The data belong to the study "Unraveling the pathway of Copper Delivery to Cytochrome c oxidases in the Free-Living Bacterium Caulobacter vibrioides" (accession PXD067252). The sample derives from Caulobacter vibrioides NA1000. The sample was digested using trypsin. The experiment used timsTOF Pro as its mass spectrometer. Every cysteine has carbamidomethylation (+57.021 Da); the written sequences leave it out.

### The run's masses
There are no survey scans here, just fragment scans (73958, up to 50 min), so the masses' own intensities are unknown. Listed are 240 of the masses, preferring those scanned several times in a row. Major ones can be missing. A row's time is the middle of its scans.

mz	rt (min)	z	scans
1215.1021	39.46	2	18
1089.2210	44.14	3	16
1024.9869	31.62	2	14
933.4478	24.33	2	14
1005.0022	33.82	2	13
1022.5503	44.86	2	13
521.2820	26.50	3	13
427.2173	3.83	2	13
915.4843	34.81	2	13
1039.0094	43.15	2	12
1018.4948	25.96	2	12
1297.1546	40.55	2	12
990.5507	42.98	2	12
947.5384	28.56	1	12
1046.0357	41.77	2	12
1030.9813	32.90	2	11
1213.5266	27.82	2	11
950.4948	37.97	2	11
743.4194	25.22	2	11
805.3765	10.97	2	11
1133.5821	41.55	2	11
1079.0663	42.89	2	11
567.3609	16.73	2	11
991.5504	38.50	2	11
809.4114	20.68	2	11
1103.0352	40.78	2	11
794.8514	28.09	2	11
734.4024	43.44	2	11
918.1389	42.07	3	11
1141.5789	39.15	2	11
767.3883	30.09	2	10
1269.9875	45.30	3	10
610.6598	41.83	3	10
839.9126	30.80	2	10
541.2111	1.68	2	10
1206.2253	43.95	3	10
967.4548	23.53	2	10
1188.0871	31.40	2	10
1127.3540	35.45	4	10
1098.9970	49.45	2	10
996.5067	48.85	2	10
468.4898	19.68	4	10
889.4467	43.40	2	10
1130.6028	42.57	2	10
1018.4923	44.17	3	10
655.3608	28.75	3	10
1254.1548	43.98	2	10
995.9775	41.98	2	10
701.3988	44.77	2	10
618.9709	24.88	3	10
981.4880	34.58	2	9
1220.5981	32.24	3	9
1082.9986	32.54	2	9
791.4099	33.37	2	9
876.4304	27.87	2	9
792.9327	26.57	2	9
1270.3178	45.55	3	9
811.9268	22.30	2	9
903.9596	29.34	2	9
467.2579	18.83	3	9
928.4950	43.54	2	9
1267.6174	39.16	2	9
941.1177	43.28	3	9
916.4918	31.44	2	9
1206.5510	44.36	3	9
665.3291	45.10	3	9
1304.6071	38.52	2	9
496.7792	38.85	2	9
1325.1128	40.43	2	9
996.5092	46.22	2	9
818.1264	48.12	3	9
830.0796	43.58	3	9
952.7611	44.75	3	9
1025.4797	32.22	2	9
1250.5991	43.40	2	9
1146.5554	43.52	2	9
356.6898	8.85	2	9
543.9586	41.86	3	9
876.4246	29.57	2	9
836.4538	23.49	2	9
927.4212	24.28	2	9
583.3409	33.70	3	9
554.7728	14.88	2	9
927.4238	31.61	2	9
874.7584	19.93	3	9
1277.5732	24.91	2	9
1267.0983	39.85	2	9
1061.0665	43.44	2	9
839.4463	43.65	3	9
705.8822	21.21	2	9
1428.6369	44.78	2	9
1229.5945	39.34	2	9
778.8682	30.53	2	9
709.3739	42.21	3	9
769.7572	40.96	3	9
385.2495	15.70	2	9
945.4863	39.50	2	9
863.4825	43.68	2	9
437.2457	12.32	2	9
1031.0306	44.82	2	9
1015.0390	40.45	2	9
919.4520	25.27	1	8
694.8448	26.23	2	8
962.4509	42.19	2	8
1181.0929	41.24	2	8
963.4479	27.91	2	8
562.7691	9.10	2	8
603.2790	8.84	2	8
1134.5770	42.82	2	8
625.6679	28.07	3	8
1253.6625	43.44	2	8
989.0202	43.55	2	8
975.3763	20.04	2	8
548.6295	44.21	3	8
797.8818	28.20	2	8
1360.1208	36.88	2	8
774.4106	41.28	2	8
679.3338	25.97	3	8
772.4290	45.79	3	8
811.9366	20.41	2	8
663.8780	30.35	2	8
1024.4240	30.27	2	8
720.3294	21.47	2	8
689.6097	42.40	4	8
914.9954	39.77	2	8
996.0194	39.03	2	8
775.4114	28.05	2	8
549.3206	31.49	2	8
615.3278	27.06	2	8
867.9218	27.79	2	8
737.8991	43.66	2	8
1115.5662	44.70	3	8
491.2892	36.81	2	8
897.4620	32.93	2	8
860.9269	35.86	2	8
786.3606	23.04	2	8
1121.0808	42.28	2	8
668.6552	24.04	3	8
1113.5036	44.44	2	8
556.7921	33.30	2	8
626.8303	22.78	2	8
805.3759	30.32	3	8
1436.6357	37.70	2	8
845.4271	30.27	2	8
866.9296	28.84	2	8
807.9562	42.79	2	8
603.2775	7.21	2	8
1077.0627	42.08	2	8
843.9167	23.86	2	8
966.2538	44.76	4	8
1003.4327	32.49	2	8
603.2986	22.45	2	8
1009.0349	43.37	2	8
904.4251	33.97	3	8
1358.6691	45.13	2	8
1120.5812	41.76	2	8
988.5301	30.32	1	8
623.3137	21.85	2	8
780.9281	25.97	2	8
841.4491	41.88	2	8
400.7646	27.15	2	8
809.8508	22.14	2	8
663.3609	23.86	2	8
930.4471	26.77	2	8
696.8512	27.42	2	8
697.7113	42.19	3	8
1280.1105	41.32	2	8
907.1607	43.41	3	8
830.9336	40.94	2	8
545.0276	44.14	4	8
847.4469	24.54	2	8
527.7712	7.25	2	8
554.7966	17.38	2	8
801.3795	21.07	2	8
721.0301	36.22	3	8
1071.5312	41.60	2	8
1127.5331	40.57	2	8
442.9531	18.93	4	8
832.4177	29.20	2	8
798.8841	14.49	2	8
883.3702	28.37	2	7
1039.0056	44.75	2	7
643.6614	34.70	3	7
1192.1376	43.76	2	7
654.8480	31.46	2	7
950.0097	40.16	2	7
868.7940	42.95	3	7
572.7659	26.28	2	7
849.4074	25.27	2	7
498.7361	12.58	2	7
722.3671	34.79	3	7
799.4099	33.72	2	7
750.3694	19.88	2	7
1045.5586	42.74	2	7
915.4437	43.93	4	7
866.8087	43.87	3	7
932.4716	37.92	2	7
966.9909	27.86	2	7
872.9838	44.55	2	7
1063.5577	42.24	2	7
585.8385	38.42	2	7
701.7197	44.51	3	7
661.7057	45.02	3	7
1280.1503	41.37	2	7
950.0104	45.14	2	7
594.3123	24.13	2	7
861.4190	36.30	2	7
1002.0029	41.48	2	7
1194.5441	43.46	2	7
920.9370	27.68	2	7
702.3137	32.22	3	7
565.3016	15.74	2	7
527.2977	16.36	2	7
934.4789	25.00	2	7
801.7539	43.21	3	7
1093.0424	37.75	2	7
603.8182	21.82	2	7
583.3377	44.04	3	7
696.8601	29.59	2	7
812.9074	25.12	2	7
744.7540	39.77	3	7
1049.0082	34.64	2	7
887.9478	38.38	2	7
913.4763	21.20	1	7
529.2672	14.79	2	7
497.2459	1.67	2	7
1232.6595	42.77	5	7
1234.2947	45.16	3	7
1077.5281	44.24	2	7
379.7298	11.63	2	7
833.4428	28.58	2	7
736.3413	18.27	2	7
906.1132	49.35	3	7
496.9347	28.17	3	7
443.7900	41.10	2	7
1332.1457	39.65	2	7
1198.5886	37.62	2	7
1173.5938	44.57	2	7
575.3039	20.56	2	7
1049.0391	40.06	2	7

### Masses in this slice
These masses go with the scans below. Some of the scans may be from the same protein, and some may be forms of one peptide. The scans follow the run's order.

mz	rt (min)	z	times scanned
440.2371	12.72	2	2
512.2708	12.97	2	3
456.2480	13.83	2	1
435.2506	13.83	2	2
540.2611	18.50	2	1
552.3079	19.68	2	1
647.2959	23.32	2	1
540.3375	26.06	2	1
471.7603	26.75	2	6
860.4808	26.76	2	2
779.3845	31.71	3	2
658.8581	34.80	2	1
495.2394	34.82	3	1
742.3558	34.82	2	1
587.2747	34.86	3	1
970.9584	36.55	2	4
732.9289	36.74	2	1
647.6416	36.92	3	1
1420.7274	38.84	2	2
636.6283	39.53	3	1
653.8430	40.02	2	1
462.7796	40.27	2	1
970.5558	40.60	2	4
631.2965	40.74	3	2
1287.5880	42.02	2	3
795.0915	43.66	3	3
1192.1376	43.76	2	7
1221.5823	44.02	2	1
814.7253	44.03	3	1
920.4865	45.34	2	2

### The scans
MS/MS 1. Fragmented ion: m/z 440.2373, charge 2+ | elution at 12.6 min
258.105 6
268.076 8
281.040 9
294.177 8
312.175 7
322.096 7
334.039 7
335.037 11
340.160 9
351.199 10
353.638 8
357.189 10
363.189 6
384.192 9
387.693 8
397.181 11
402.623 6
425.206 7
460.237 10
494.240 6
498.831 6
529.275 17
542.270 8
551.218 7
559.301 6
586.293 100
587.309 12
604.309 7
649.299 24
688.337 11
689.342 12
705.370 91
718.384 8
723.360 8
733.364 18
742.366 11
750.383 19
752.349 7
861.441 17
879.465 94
Fragment matches: 586.293 = b6; 879.465 = prec; 705.370 = y7-H2O; 733.364 = b7; 529.275 = b5; 357.189 = b3; 351.199 = y3; 340.160 = b3-NH3; 294.177 = y2; 723.360 = y7
Possible identities: {"RAETAGFK": "secure, 98%"}

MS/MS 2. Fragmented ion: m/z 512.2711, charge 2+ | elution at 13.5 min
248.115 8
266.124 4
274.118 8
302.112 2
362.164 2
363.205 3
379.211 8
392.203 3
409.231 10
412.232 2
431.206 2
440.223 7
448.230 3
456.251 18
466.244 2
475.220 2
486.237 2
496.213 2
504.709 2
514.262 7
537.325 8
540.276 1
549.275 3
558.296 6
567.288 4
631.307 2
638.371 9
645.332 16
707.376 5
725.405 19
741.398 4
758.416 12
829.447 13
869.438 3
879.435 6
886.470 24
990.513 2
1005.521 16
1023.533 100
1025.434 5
Fragment matches: 1023.533 = prec; 886.470 = y9; 645.332 = y6; 829.447 = y8; 758.416 = y7; 248.115 = b3-H2O; 379.211 = b4; 440.223 = y4-NH3; 558.296 = y5; 567.288 = b6; 266.124 = b3; 741.398 = y7-NH3; 869.438 = y9-NH3; 448.230 = b5-H2O; 549.275 = b6-H2O; 466.244 = b5
Possible identities: {"HGALSTPQGR": "secure, 99%"}

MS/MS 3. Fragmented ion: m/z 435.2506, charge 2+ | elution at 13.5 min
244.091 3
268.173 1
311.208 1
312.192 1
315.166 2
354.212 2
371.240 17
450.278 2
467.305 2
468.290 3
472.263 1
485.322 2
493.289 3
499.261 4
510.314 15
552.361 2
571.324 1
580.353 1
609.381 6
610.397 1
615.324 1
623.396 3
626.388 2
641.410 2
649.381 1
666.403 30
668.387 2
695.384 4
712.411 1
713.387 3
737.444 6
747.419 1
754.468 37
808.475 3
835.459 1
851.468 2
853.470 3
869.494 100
Fragment matches: 869.494 = prec; 754.468 = y7; 666.403 = y6-NH3; 371.240 = y3; 510.314 = y4-NH3; 737.444 = y7-NH3; 609.381 = y5-NH3; 695.384 = b7; 499.261 = b5; 244.091 = b3; 354.212 = y3-NH3
Possible identities: {"DAGVRPVR": "secure, 98%"}

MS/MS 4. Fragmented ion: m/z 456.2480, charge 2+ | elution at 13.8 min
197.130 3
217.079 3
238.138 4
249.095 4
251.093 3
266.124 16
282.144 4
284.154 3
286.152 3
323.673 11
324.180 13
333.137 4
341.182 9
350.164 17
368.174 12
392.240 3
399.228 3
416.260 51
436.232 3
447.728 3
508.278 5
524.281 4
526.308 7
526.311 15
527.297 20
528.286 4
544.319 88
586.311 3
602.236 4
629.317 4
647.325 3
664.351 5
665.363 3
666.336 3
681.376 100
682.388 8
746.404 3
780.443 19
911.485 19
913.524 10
Fragment matches: 681.376 = y6; 544.319 = y5; 416.260 = y4; 527.297 = y5-NH3; 780.443 = y7; 911.485 = prec; 350.164 = b3-H2O; 266.124 = internal HQ; 368.174 = b3; 664.351 = y6-NH3; 447.728 = prec-NH3++; 666.336 = b6
Possible identities: {"MVHQGLAR": "secure, 99%"}

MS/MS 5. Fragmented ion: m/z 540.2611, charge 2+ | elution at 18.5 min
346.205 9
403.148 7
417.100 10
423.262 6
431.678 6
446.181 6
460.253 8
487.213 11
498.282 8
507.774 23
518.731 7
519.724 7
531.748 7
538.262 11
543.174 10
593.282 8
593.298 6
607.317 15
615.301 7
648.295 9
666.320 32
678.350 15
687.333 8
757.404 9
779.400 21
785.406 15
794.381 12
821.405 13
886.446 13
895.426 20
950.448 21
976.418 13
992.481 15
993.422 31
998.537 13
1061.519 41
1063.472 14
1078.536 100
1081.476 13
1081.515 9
Fragment matches: 666.320 = y5; 895.426 = y7; 992.481 = y8; 794.381 = y6; 538.262 = y4; 531.748 = prec-NH3++
Possible identities: {"SPTQQFTDR": "secure, 99%"}
Further peaks fit a co-eluting peptide: KEEVEAVM(+15.99)K [z=2] - 593.298 = y5; 615.301 = b5; 785.406 = b7; 821.405 = y7; 950.448 = y8

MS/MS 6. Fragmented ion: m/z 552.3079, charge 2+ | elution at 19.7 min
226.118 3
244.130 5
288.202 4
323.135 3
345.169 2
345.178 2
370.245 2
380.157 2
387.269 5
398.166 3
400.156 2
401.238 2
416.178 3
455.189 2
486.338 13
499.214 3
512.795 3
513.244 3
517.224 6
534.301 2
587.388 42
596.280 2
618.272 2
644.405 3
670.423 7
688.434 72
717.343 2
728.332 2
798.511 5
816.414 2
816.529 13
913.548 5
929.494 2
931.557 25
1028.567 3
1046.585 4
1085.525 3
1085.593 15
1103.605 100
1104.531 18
Fragment matches: 1103.605 = prec; 688.434 = y6; 587.388 = y5; 931.557 = y8; 486.338 = y4; 816.529 = y7; 670.423 = y6-H2O; 517.224 = b5; 913.548 = y8-H2O; 387.269 = y3; 798.511 = y7-H2O; 244.130 = internal DK; 288.202 = y2; 1046.585 = y9; 398.166 = b4-H2O; 416.178 = b4; 499.214 = b5-H2O; 1028.567 = y9-H2O; 816.414 = b8; 618.272 = b6; 370.245 = y3-NH3; 929.494 = b9; 717.343 = b7; 345.178 = internal DKT; 401.238 = internal TTVV
Possible identities: {"GDDKTTVVLR": "secure, 98%"}

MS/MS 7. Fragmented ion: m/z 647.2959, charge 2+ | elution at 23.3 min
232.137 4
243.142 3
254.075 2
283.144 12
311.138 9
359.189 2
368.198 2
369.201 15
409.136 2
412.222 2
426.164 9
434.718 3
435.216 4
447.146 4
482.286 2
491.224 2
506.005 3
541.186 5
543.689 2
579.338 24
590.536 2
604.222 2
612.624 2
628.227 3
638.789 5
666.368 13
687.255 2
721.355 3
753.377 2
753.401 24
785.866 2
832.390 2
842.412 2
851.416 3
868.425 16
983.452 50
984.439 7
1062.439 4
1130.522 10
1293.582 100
Fragment matches: -
Possible identities: none found

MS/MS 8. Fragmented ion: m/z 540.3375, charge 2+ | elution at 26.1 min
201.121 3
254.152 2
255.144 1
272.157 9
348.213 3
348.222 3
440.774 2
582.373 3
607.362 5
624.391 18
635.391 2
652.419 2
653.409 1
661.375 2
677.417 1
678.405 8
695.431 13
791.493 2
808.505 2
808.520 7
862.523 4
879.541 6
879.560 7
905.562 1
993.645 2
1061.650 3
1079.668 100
Fragment matches: 1079.668 = prec; 624.391 = y5; 695.431 = y6; 272.157 = b3; 678.405 = y6-NH3; 808.520 = y7; 879.560 = y8; 607.362 = y5-NH3; 862.523 = y8-NH3; 201.121 = b2; 348.222 = y6++; 808.505 = b8; 791.493 = y7-NH3; 254.152 = b3-H2O; 255.144 = y2-NH3; 905.562 = b9
Possible identities: {"SLAIAPVRPR": "secure, 99%"}

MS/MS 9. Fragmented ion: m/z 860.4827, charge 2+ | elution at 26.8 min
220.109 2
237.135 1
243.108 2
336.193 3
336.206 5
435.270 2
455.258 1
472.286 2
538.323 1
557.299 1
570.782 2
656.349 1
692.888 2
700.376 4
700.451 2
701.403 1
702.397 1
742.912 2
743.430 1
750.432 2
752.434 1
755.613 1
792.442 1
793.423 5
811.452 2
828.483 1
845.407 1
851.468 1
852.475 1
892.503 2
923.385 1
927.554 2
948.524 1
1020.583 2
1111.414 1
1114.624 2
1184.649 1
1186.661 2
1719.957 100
Fragment matches: 1719.957 = prec; 793.423 = b8; 336.206 = b3; 700.376 = y6; 692.888 = y13++; 472.286 = y4; 892.503 = b9; 927.554 = y8; 435.270 = b4; 1020.583 = b10; 811.452 = y7-NH3; 455.258 = y4-NH3; 1184.649 = y11; 851.468 = prec-H2O++; 237.135 = b2; 828.483 = y7; 557.299 = y10++
Possible identities: {"VHVVTADAVKPMPVTR": "secure, 99%"}

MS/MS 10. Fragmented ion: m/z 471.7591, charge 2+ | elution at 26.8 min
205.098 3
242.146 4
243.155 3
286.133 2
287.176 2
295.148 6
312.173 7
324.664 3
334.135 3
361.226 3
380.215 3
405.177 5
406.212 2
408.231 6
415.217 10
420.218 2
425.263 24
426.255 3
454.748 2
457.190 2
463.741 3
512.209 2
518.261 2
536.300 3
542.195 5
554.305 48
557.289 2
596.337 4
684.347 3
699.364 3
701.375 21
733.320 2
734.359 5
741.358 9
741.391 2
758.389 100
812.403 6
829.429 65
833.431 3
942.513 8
Fragment matches: 758.389 = y6; 829.429 = y7; 554.305 = y4; 425.263 = y3; 701.375 = y5; 415.217 = y7++; 741.358 = y6-NH3; 942.513 = prec; 312.173 = y2; 295.148 = y2-NH3; 408.231 = y3-NH3; 812.403 = y7-NH3; 405.177 = internal AGFE; 242.146 = b3; 684.347 = y5-NH3; 205.098 = internal GF; 536.300 = y4-H2O; 406.212 = y7-H2O++; 518.261 = b5
Possible identities: {"LAGFEIHR": "secure, 99%"}

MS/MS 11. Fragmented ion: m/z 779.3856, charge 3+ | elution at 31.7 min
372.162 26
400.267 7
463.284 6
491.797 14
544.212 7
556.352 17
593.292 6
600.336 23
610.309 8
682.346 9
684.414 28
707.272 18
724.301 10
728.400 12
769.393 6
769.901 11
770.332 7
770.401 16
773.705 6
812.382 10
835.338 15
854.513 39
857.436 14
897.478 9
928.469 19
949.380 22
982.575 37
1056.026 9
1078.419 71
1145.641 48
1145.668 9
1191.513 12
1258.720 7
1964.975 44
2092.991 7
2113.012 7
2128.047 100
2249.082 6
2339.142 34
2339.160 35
Fragment matches: 2128.047 = y19; 1078.419 = b9; 1145.641 = y11; 1964.975 = y18; 854.513 = y8; 982.575 = y10; 684.414 = y6; 372.162 = b3; 949.380 = b8; 707.272 = b6; 556.352 = y5; 835.338 = b7; 491.797 = y10++; 1191.513 = b10; 1056.026 = y19-NH3++; 2092.991 = b19; 770.332 = b14++; 544.212 = b5; 1258.720 = y12; 400.267 = y3; 773.705 = prec-NH3+++; 463.284 = y9++
Possible identities: {"AHYGDYQNEIYGAGLQGVRPK": "secure, 99%"}

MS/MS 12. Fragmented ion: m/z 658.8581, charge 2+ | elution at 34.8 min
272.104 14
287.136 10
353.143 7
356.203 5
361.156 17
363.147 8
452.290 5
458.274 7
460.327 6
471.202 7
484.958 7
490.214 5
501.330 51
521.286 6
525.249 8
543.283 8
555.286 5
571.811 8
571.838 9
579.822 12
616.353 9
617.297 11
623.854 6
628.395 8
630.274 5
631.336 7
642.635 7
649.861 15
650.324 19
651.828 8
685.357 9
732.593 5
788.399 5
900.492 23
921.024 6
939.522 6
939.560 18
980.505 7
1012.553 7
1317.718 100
Fragment matches: 501.330 = y4; 361.156 = b4; 649.861 = prec-H2O++; 272.104 = b3-H2O; 579.822 = y10++; 616.353 = y5; 571.811 = b11++; 471.202 = b5-H2O; 939.522 = y8-NH3
Possible identities: {"ASMAQVLDAVRR": "probable, 90%"}

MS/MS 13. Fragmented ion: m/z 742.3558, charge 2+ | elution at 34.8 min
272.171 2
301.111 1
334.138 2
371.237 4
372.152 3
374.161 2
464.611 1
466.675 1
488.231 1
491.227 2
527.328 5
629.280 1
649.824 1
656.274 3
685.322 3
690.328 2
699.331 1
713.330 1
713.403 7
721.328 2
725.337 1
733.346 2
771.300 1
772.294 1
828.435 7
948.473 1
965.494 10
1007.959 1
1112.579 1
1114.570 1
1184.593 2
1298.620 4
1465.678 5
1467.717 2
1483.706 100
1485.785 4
Fragment matches: 1483.706 = prec; 965.494 = y8; 713.403 = y6; 828.435 = y7; 527.328 = y5; 1298.620 = y11; 371.237 = y3; 372.152 = b4; 656.274 = b6; 733.346 = prec-H2O++; 272.171 = y2; 334.138 = internal DAF; 771.300 = b7; 301.111 = b3; 1112.579 = y9; 649.824 = y11++; 948.473 = y8-NH3
Possible identities: {"NADAFHDWGVVPR": "secure, 99%"}

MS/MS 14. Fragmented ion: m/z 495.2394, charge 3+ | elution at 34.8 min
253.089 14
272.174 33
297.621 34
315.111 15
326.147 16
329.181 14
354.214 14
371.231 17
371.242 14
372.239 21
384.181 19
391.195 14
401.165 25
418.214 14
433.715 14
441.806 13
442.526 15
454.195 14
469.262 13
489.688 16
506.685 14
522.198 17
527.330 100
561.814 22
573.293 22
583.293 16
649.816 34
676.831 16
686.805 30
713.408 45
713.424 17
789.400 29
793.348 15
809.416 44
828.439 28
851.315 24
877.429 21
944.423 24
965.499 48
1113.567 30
The same neutral mass as scan 13, at another charge and at about the same time. Shared peaks include scan 13's y2, y3, y5, y6, y7, y8 and y11++.
Fragment matches: 527.330 = y5; 965.499 = y8; 713.408 = y6; 649.816 = y11++; 272.174 = y2; 828.439 = y7; 676.831 = y12-NH3++; 583.293 = y10-H2O++; 354.214 = y3-NH3; 371.242 = y3
Possible identities: {"NADAFHDWGVVPR": "secure, 99%"}

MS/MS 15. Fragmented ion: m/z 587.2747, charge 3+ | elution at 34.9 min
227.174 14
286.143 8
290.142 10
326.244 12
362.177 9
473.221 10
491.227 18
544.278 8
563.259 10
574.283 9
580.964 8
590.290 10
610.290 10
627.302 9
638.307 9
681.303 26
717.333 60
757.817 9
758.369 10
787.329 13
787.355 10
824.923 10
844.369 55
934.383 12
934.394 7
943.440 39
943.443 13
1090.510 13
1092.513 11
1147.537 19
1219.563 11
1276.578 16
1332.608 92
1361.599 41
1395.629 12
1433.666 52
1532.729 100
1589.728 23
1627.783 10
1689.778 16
Fragment matches: 1361.599 = y13; 681.303 = y13++; 1589.728 = y15; 787.329 = y7; 627.302 = y6; 286.143 = b3; 934.394 = y8
Possible identities: {"AVDLGVDGVFCSNHGGR": "probable, 90%"}

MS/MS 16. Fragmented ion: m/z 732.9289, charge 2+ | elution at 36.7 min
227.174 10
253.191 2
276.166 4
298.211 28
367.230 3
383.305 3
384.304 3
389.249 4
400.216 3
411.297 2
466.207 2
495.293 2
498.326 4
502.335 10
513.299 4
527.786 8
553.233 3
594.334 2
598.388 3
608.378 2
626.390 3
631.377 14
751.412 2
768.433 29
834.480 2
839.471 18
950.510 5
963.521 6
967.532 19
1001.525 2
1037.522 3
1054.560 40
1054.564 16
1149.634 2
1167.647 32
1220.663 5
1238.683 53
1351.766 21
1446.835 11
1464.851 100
Fragment matches: 1464.851 = prec; 1238.683 = y11; 1167.647 = y10; 768.433 = y6; 298.211 = b3; 1351.766 = y12; 967.532 = y8; 839.471 = y7; 1054.564 = y9; 631.377 = y5; 502.335 = y4; 227.174 = b2; 527.786 = y9++; 963.521 = b9; 1220.663 = y11-H2O; 950.510 = y8-NH3; 389.249 = y3; 276.166 = y2; 498.326 = b5; 400.216 = internal ALSQ; 626.390 = b6; 1037.522 = y9-NH3; 598.388 = a6; 608.378 = b6-H2O; 834.480 = b8; 751.412 = y6-NH3; 1149.634 = y10-H2O; 466.207 = internal QAHE; 411.297 = b4
Possible identities: {"ILALSQAHELLTR": "secure, 99%"}

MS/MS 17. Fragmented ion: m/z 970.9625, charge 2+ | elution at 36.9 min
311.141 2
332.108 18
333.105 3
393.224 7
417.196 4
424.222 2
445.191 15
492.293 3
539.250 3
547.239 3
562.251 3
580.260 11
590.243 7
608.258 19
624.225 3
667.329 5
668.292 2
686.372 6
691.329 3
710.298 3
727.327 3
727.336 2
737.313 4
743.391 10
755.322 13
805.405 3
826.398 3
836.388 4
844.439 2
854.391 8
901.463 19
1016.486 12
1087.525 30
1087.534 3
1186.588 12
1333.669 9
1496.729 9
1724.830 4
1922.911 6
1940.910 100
Fragment matches: 1940.910 = prec; 1087.525 = y11; 901.463 = y9; 608.258 = b5; 332.108 = b3; 445.191 = b4; 755.322 = b6; 1016.486 = y10; 1186.588 = y12; 580.260 = a5; 743.391 = y7; 1496.729 = y14; 1333.669 = y13; 854.391 = b7; 393.224 = y3; 590.243 = b5-H2O; 686.372 = y6; 667.329 = y13++; 417.196 = a4; 737.313 = b6-H2O; 836.388 = b7-H2O; 1724.830 = y16; 805.405 = y15++; 727.327 = a6; 539.250 = internal DLYF; 492.293 = y4; 826.398 = a7; 844.439 = y8; 424.222 = internal LYF; 311.141 = internal YF
Possible identities: {"SEDLYFVADGTGGHVFAR": "secure, 99%"}

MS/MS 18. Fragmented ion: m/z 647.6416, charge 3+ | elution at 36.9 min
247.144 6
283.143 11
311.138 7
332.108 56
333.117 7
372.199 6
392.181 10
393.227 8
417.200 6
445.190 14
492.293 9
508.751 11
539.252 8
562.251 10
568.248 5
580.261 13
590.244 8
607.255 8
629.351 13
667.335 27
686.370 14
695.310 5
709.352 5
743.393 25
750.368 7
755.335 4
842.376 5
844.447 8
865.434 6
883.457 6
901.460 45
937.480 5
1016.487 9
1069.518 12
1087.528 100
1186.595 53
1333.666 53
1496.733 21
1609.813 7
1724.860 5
The same neutral mass as scan 17, at another charge and at about the same time. The peaks in common include that scan's y9, y10, y11, y12, y13, y13++, y14 and y16.
Fragment matches: 1087.528 = y11; 332.108 = b3; 1186.595 = y12; 1333.666 = y13; 901.460 = y9; 667.335 = y13++; 743.393 = y7; 1496.733 = y14; 445.190 = b4; 686.370 = y6; 629.351 = y5; 1069.518 = y11-H2O; 283.143 = internal YF-CO; 508.751 = y10++; 392.181 = internal DLY; 1016.487 = y10; 492.293 = y4; 539.252 = internal DLYF; 844.447 = y8; 590.244 = b5-H2O; 393.227 = y3; 311.138 = internal YF; 1609.813 = y15; 247.144 = internal FV; 883.457 = y9-H2O; 372.199 = y7++; 417.200 = a4; 1724.860 = y16; 755.335 = b6
Possible identities: {"SEDLYFVADGTGGHVFAR": "secure, 99%"}

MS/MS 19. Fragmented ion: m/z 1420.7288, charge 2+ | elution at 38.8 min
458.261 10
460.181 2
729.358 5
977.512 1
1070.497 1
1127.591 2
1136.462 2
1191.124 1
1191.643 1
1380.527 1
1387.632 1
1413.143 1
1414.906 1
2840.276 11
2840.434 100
Fragment matches: 2840.434 = prec; 458.261 = y4; 729.358 = b7; 1127.591 = y11; 460.181 = b4; 1191.124 = y24++
Possible identities: {"IACDGLVIVGQSSVDQAPVTGESVPVDK": "uncertain, 60%"}

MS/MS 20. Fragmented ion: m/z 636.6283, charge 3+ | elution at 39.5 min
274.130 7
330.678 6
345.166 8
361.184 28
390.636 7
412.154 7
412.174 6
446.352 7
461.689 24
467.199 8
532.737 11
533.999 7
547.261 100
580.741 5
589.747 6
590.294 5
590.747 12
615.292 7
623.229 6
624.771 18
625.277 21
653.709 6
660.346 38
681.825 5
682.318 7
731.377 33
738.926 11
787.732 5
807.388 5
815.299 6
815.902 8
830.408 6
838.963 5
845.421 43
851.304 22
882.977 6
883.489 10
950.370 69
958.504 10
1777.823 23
Fragment matches: 547.261 = y4; 950.370 = b8; 845.421 = y7; 660.346 = y5; 731.377 = y6; 361.184 = y3; 851.304 = b7; 625.277 = b11++ 13C; 624.771 = b11++; 958.504 = y8; 274.130 = y4++; 615.292 = prec-CH4SO+++; 390.636 = b6++; 330.678 = y5++; 580.741 = b10-NH3++
Possible identities: {"M(+15.99)MDDRDAVLNALWADR": "uncertain, 50%", "MM(+15.99)DDRDAVLNALWADR": "uncertain, 45%"}

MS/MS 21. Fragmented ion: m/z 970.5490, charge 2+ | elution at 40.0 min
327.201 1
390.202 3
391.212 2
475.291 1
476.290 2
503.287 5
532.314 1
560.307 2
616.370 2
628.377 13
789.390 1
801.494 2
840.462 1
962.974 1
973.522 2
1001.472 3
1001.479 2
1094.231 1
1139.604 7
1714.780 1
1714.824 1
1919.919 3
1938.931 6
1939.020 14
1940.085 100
Fragment matches: 1940.085 = prec; 628.377 = y6; 1139.604 = y11; 503.287 = b4; 390.202 = b3; 616.370 = b5; 475.291 = a4; 840.462 = y16++
Possible identities: {"FLEILGKPVAEDPATAIR": "probable, 90%"}

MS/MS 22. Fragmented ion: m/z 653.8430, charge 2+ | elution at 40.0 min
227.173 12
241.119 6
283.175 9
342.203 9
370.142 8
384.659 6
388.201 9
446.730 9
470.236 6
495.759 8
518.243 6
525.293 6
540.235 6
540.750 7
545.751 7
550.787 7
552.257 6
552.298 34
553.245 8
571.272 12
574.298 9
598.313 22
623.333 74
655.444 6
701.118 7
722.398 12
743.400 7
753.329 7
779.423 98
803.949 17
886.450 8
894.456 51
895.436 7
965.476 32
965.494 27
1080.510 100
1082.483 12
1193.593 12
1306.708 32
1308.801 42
Fragment matches: 1080.510 = y10; 779.423 = y7; 623.333 = y5; 894.456 = y8; 552.298 = y4; 965.494 = y9; 722.398 = y6; 1193.593 = y11; 227.173 = b2; 388.201 = y3-NH3; 342.203 = b3; 540.750 = y10++
Possible identities: {"ILDADGVAFVMR": "secure, 99%"}

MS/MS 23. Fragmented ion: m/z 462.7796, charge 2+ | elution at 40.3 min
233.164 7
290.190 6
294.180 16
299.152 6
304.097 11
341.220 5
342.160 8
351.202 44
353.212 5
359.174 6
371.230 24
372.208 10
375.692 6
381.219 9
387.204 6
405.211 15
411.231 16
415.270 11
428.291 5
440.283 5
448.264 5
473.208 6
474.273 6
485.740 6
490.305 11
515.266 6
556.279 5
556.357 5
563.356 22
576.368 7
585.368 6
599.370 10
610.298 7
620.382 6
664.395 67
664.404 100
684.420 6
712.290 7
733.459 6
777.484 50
Fragment matches: 664.404 = y6; 777.484 = y7; 351.202 = y3; 371.230 = internal TVIG; 563.356 = y5; 294.180 = y2; 233.164 = a2; 556.357 = b5-H2O
Possible identities: {"FLTVIGFK": "secure, 99%"}

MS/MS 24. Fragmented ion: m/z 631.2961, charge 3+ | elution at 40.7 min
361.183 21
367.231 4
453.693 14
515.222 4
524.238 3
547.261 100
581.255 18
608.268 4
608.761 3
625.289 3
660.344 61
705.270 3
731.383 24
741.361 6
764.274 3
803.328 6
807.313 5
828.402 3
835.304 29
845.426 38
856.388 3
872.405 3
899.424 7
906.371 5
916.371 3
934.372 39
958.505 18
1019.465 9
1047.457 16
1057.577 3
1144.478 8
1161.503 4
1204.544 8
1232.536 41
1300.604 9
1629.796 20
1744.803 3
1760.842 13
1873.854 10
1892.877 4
Fragment matches: 547.261 = y4; 660.344 = y5; 1232.536 = b11; 934.372 = b8; 845.426 = y7; 835.304 = b7; 731.383 = y6; 361.183 = y3; 1629.796 = y14; 958.505 = y8; 581.255 = b10++; 1047.457 = b9; 1760.842 = y15; 1019.465 = a9; 1204.544 = a11; 1144.478 = b10-NH3; 807.313 = a7; 1161.503 = b10; 515.222 = b9-H2O++; 625.289 = prec-H2O+++; 828.402 = y7-NH3; 916.371 = b8-H2O; 764.274 = b6; 524.238 = b9++; 872.405 = y15-NH3++; 1057.577 = y9
Possible identities: {"MMDDRDAVLNALWADR": "secure, 99%"}

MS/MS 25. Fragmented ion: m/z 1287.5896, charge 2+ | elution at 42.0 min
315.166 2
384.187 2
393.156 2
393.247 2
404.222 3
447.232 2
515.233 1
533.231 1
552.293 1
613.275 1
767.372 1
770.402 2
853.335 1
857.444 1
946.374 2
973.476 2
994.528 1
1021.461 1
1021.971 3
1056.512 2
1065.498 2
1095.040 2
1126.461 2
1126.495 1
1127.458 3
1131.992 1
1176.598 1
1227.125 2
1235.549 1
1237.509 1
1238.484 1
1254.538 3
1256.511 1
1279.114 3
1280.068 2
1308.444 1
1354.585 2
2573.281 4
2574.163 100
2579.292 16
Fragment matches: 2574.163 = prec; 404.222 = y3; 1021.971 = y18++ 13C; 1254.538 = y11; 315.166 = b4; 1126.461 = y10; 1237.509 = y11-NH3; 1021.461 = y18++; 515.233 = b6-H2O; 533.231 = b6
Possible identities: {"ATAAMSPDLLSYVQGGCGDEFTQR": "uncertain, 60%"}

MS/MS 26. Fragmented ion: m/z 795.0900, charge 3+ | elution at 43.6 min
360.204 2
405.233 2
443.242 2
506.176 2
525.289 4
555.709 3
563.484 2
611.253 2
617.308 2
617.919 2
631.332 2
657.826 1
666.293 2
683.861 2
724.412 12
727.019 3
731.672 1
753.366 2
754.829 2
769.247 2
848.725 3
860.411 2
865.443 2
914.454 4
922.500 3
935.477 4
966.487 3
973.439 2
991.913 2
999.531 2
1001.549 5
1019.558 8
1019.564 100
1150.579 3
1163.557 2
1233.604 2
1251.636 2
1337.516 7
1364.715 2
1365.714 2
Fragment matches: 1019.564 = y10; 724.412 = y7; 1001.549 = y10-H2O; 922.500 = y9; 966.487 = b8; 1251.636 = b11; 443.242 = y4; 1365.714 = b12 13C; 1233.604 = b11-H2O; 1364.715 = b12
Possible identities: {"LTPYNTYLIDGLPPTPIANPGR": "probable, 90%"}

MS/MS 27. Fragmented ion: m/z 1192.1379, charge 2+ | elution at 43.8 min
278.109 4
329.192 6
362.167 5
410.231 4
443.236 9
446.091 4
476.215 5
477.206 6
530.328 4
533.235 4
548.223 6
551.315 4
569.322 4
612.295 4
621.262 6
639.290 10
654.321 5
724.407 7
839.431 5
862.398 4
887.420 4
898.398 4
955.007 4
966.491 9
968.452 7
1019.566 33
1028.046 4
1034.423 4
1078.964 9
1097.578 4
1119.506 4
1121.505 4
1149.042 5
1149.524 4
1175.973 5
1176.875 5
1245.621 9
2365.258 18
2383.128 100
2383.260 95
The same neutral mass as scan 26, in a different charge state and at about the same time. The peaks in common include scan 26's b8, y4, y7 and y10.
Fragment matches: 2383.260 = prec; 1019.566 = y10; 966.491 = b8; 443.236 = y4; 724.407 = y7; 329.192 = y3; 955.007 = y18++
Possible identities: {"LTPYNTYLIDGLPPTPIANPGR": "probable, 90%"}

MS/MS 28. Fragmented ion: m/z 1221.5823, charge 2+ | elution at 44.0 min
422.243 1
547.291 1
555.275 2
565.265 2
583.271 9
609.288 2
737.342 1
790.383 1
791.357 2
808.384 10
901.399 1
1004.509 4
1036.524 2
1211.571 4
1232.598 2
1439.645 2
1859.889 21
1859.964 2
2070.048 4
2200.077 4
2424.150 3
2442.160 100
Fragment matches: 2442.160 = prec; 1859.889 = y18; 808.384 = b8; 583.271 = b5; 2070.048 = y20; 1004.509 = b10; 565.265 = b5-H2O; 791.357 = b8-NH3; 1232.598 = b12; 555.275 = a5; 790.383 = b8-H2O; 422.243 = internal PGAPV; 737.342 = b7
Possible identities: {"ENEPLPGAPVPMPTISGACFAMR": "probable, 90%"}

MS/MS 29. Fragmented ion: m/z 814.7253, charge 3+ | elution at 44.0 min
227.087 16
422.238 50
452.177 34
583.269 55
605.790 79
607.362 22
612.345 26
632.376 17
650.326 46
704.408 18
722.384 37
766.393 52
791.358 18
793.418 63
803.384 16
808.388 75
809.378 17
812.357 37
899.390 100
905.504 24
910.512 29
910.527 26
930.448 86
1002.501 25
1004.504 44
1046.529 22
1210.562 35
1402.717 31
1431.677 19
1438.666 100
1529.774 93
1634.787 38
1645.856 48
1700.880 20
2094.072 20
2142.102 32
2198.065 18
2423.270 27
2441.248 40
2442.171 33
The same neutral mass as scan 28, in a different charge state and at about the same time. Recurring here: that scan's b5, b8 and b10.
Fragment matches: 1438.666 = y13; 899.390 = y8; 930.448 = y18++; 605.790 = y11++; 808.388 = b8; 583.269 = b5; 422.238 = internal PGAPV; 1004.504 = b10; 1634.787 = y15; 812.357 = y7; 1210.562 = y11; 452.177 = b4-H2O; 2442.171 = prec; 791.358 = b8-NH3; 809.378 = y15-NH3++
Possible identities: {"ENEPLPGAPVPMPTISGACFAMR": "probable, 90%"}

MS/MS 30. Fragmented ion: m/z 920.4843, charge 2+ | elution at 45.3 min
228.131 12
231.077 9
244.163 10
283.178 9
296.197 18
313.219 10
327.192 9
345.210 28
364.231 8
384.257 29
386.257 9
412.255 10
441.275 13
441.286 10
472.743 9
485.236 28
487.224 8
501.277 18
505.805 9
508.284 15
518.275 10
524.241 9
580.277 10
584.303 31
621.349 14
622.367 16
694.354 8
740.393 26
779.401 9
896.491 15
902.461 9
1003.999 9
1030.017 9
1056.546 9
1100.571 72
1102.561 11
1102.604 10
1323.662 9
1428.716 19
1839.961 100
Fragment matches: 1839.961 = prec; 1100.571 = y9; 584.303 = b7; 345.210 = y3; 740.393 = b9; 1428.716 = y13; 508.284 = y4; 896.491 = y7; 621.349 = y5; 228.131 = b3; 412.255 = b5; 244.163 = y2; 779.401 = b10-H2O
Possible identities: {"VGAALGDGVGFFQLYTPK": "secure, 99%"}

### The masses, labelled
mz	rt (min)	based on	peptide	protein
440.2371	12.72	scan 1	RAETAGFK	Lactate 2-monooxygenase (A0A0H3C9F1)
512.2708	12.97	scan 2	HGALSTPQGR	histidine kinase (A0A0H3C5B0)
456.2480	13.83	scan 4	MVHQGLAR	histidine kinase (A0A0H3C5B0)
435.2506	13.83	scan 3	DAGVRPVR	Lactate 2-monooxygenase (A0A0H3C9F1)
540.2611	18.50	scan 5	SPTQQFTDR	P-type Zn(2+) transporter (A0A0H3CA19)
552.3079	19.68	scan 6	GDDKTTVVLR	mltG
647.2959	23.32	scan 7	unknown	-
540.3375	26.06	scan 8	SLAIAPVRPR	histidine kinase (A0A0H3C5B0)
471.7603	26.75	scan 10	LAGFEIHR	Rhamnosyl transferase (A0A0H3C6Z5)
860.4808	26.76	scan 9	VHVVTADAVKPMPVTR	Uncharacterized protein (A0A0H3C7N4)
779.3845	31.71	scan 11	AHYGDYQNEIYGAGLQGVRPK	Lactate 2-monooxygenase (A0A0H3C9F1)
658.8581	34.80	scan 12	ASMAQVLDAVRR	mltG
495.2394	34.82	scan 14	NADAFHDWGVVPR	Lactate 2-monooxygenase (A0A0H3C9F1)
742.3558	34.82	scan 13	NADAFHDWGVVPR	Lactate 2-monooxygenase (A0A0H3C9F1)
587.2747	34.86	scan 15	AVDLGVDGVFCSNHGGR	Lactate 2-monooxygenase (A0A0H3C9F1)
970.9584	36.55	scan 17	SEDLYFVADGTGGHVFAR	mltG
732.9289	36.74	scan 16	ILALSQAHELLTR	histidine kinase (A0A0H3C5B0)
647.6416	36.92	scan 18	SEDLYFVADGTGGHVFAR	mltG
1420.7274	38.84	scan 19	IACDGLVIVGQSSVDQAPVTGESVPVDK (uncertain)	P-type Zn(2+) transporter (A0A0H3CA19), if the peptide is right
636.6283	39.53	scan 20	M(+15.99)MDDRDAVLNALWADR (site uncertain)	mltG
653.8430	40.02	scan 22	ILDADGVAFVMR	histidine kinase (A0A0H3C5B0)
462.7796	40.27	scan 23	FLTVIGFK	lnt
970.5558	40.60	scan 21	FLEILGKPVAEDPATAIR	Lactate 2-monooxygenase (A0A0H3C9F1)
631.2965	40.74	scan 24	MMDDRDAVLNALWADR	mltG
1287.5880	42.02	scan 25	ATAAMSPDLLSYVQGGCGDEFTQR (uncertain)	Lactate 2-monooxygenase (A0A0H3C9F1), if the peptide is right
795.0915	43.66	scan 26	LTPYNTYLIDGLPPTPIANPGR	mltG
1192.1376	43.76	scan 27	LTPYNTYLIDGLPPTPIANPGR	mltG
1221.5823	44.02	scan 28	ENEPLPGAPVPMPTISGACFAMR	Rhamnosyl transferase (A0A0H3C6Z5)
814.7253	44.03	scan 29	ENEPLPGAPVPMPTISGACFAMR	Rhamnosyl transferase (A0A0H3C6Z5)
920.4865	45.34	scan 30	VGAALGDGVGFFQLYTPK	Lactate 2-monooxygenase (A0A0H3C9F1)

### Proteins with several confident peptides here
- Scans 1, 3, 11, 13, 14, 15, 21 and 30: 7 peptides of Lactate 2-monooxygenase (CCNA_01462, A0A0H3C9F1). These scans cover residues 2-22, 59-71, 139-156, 167-174, 214-231, 271-287 and 380-387 of its 391 residues. Scan 25 may belong here too.
- Scans 2, 4, 8, 16 and 22: 5 peptides of histidine kinase (CCNA_00665, A0A0H3C5B0). These scans cover residues 47-58, 120-129, 223-235, 293-302 and 343-350 of its 381 residues.
- Scans 6, 12, 17, 18, 20, 24, 26 and 27: 5 peptides of Endolytic murein transglycosylase (mltG, A0A0H3C7B6). These scans cover residues 63-72, 120-131, 192-207, 281-302 and 314-331 of its 366 residues.
- Scans 10, 28 and 29: 2 peptides of Rhamnosyl transferase (CCNA_00497, A0A0H3C6Z5). These scans cover residues 172-202 of its 308 residues.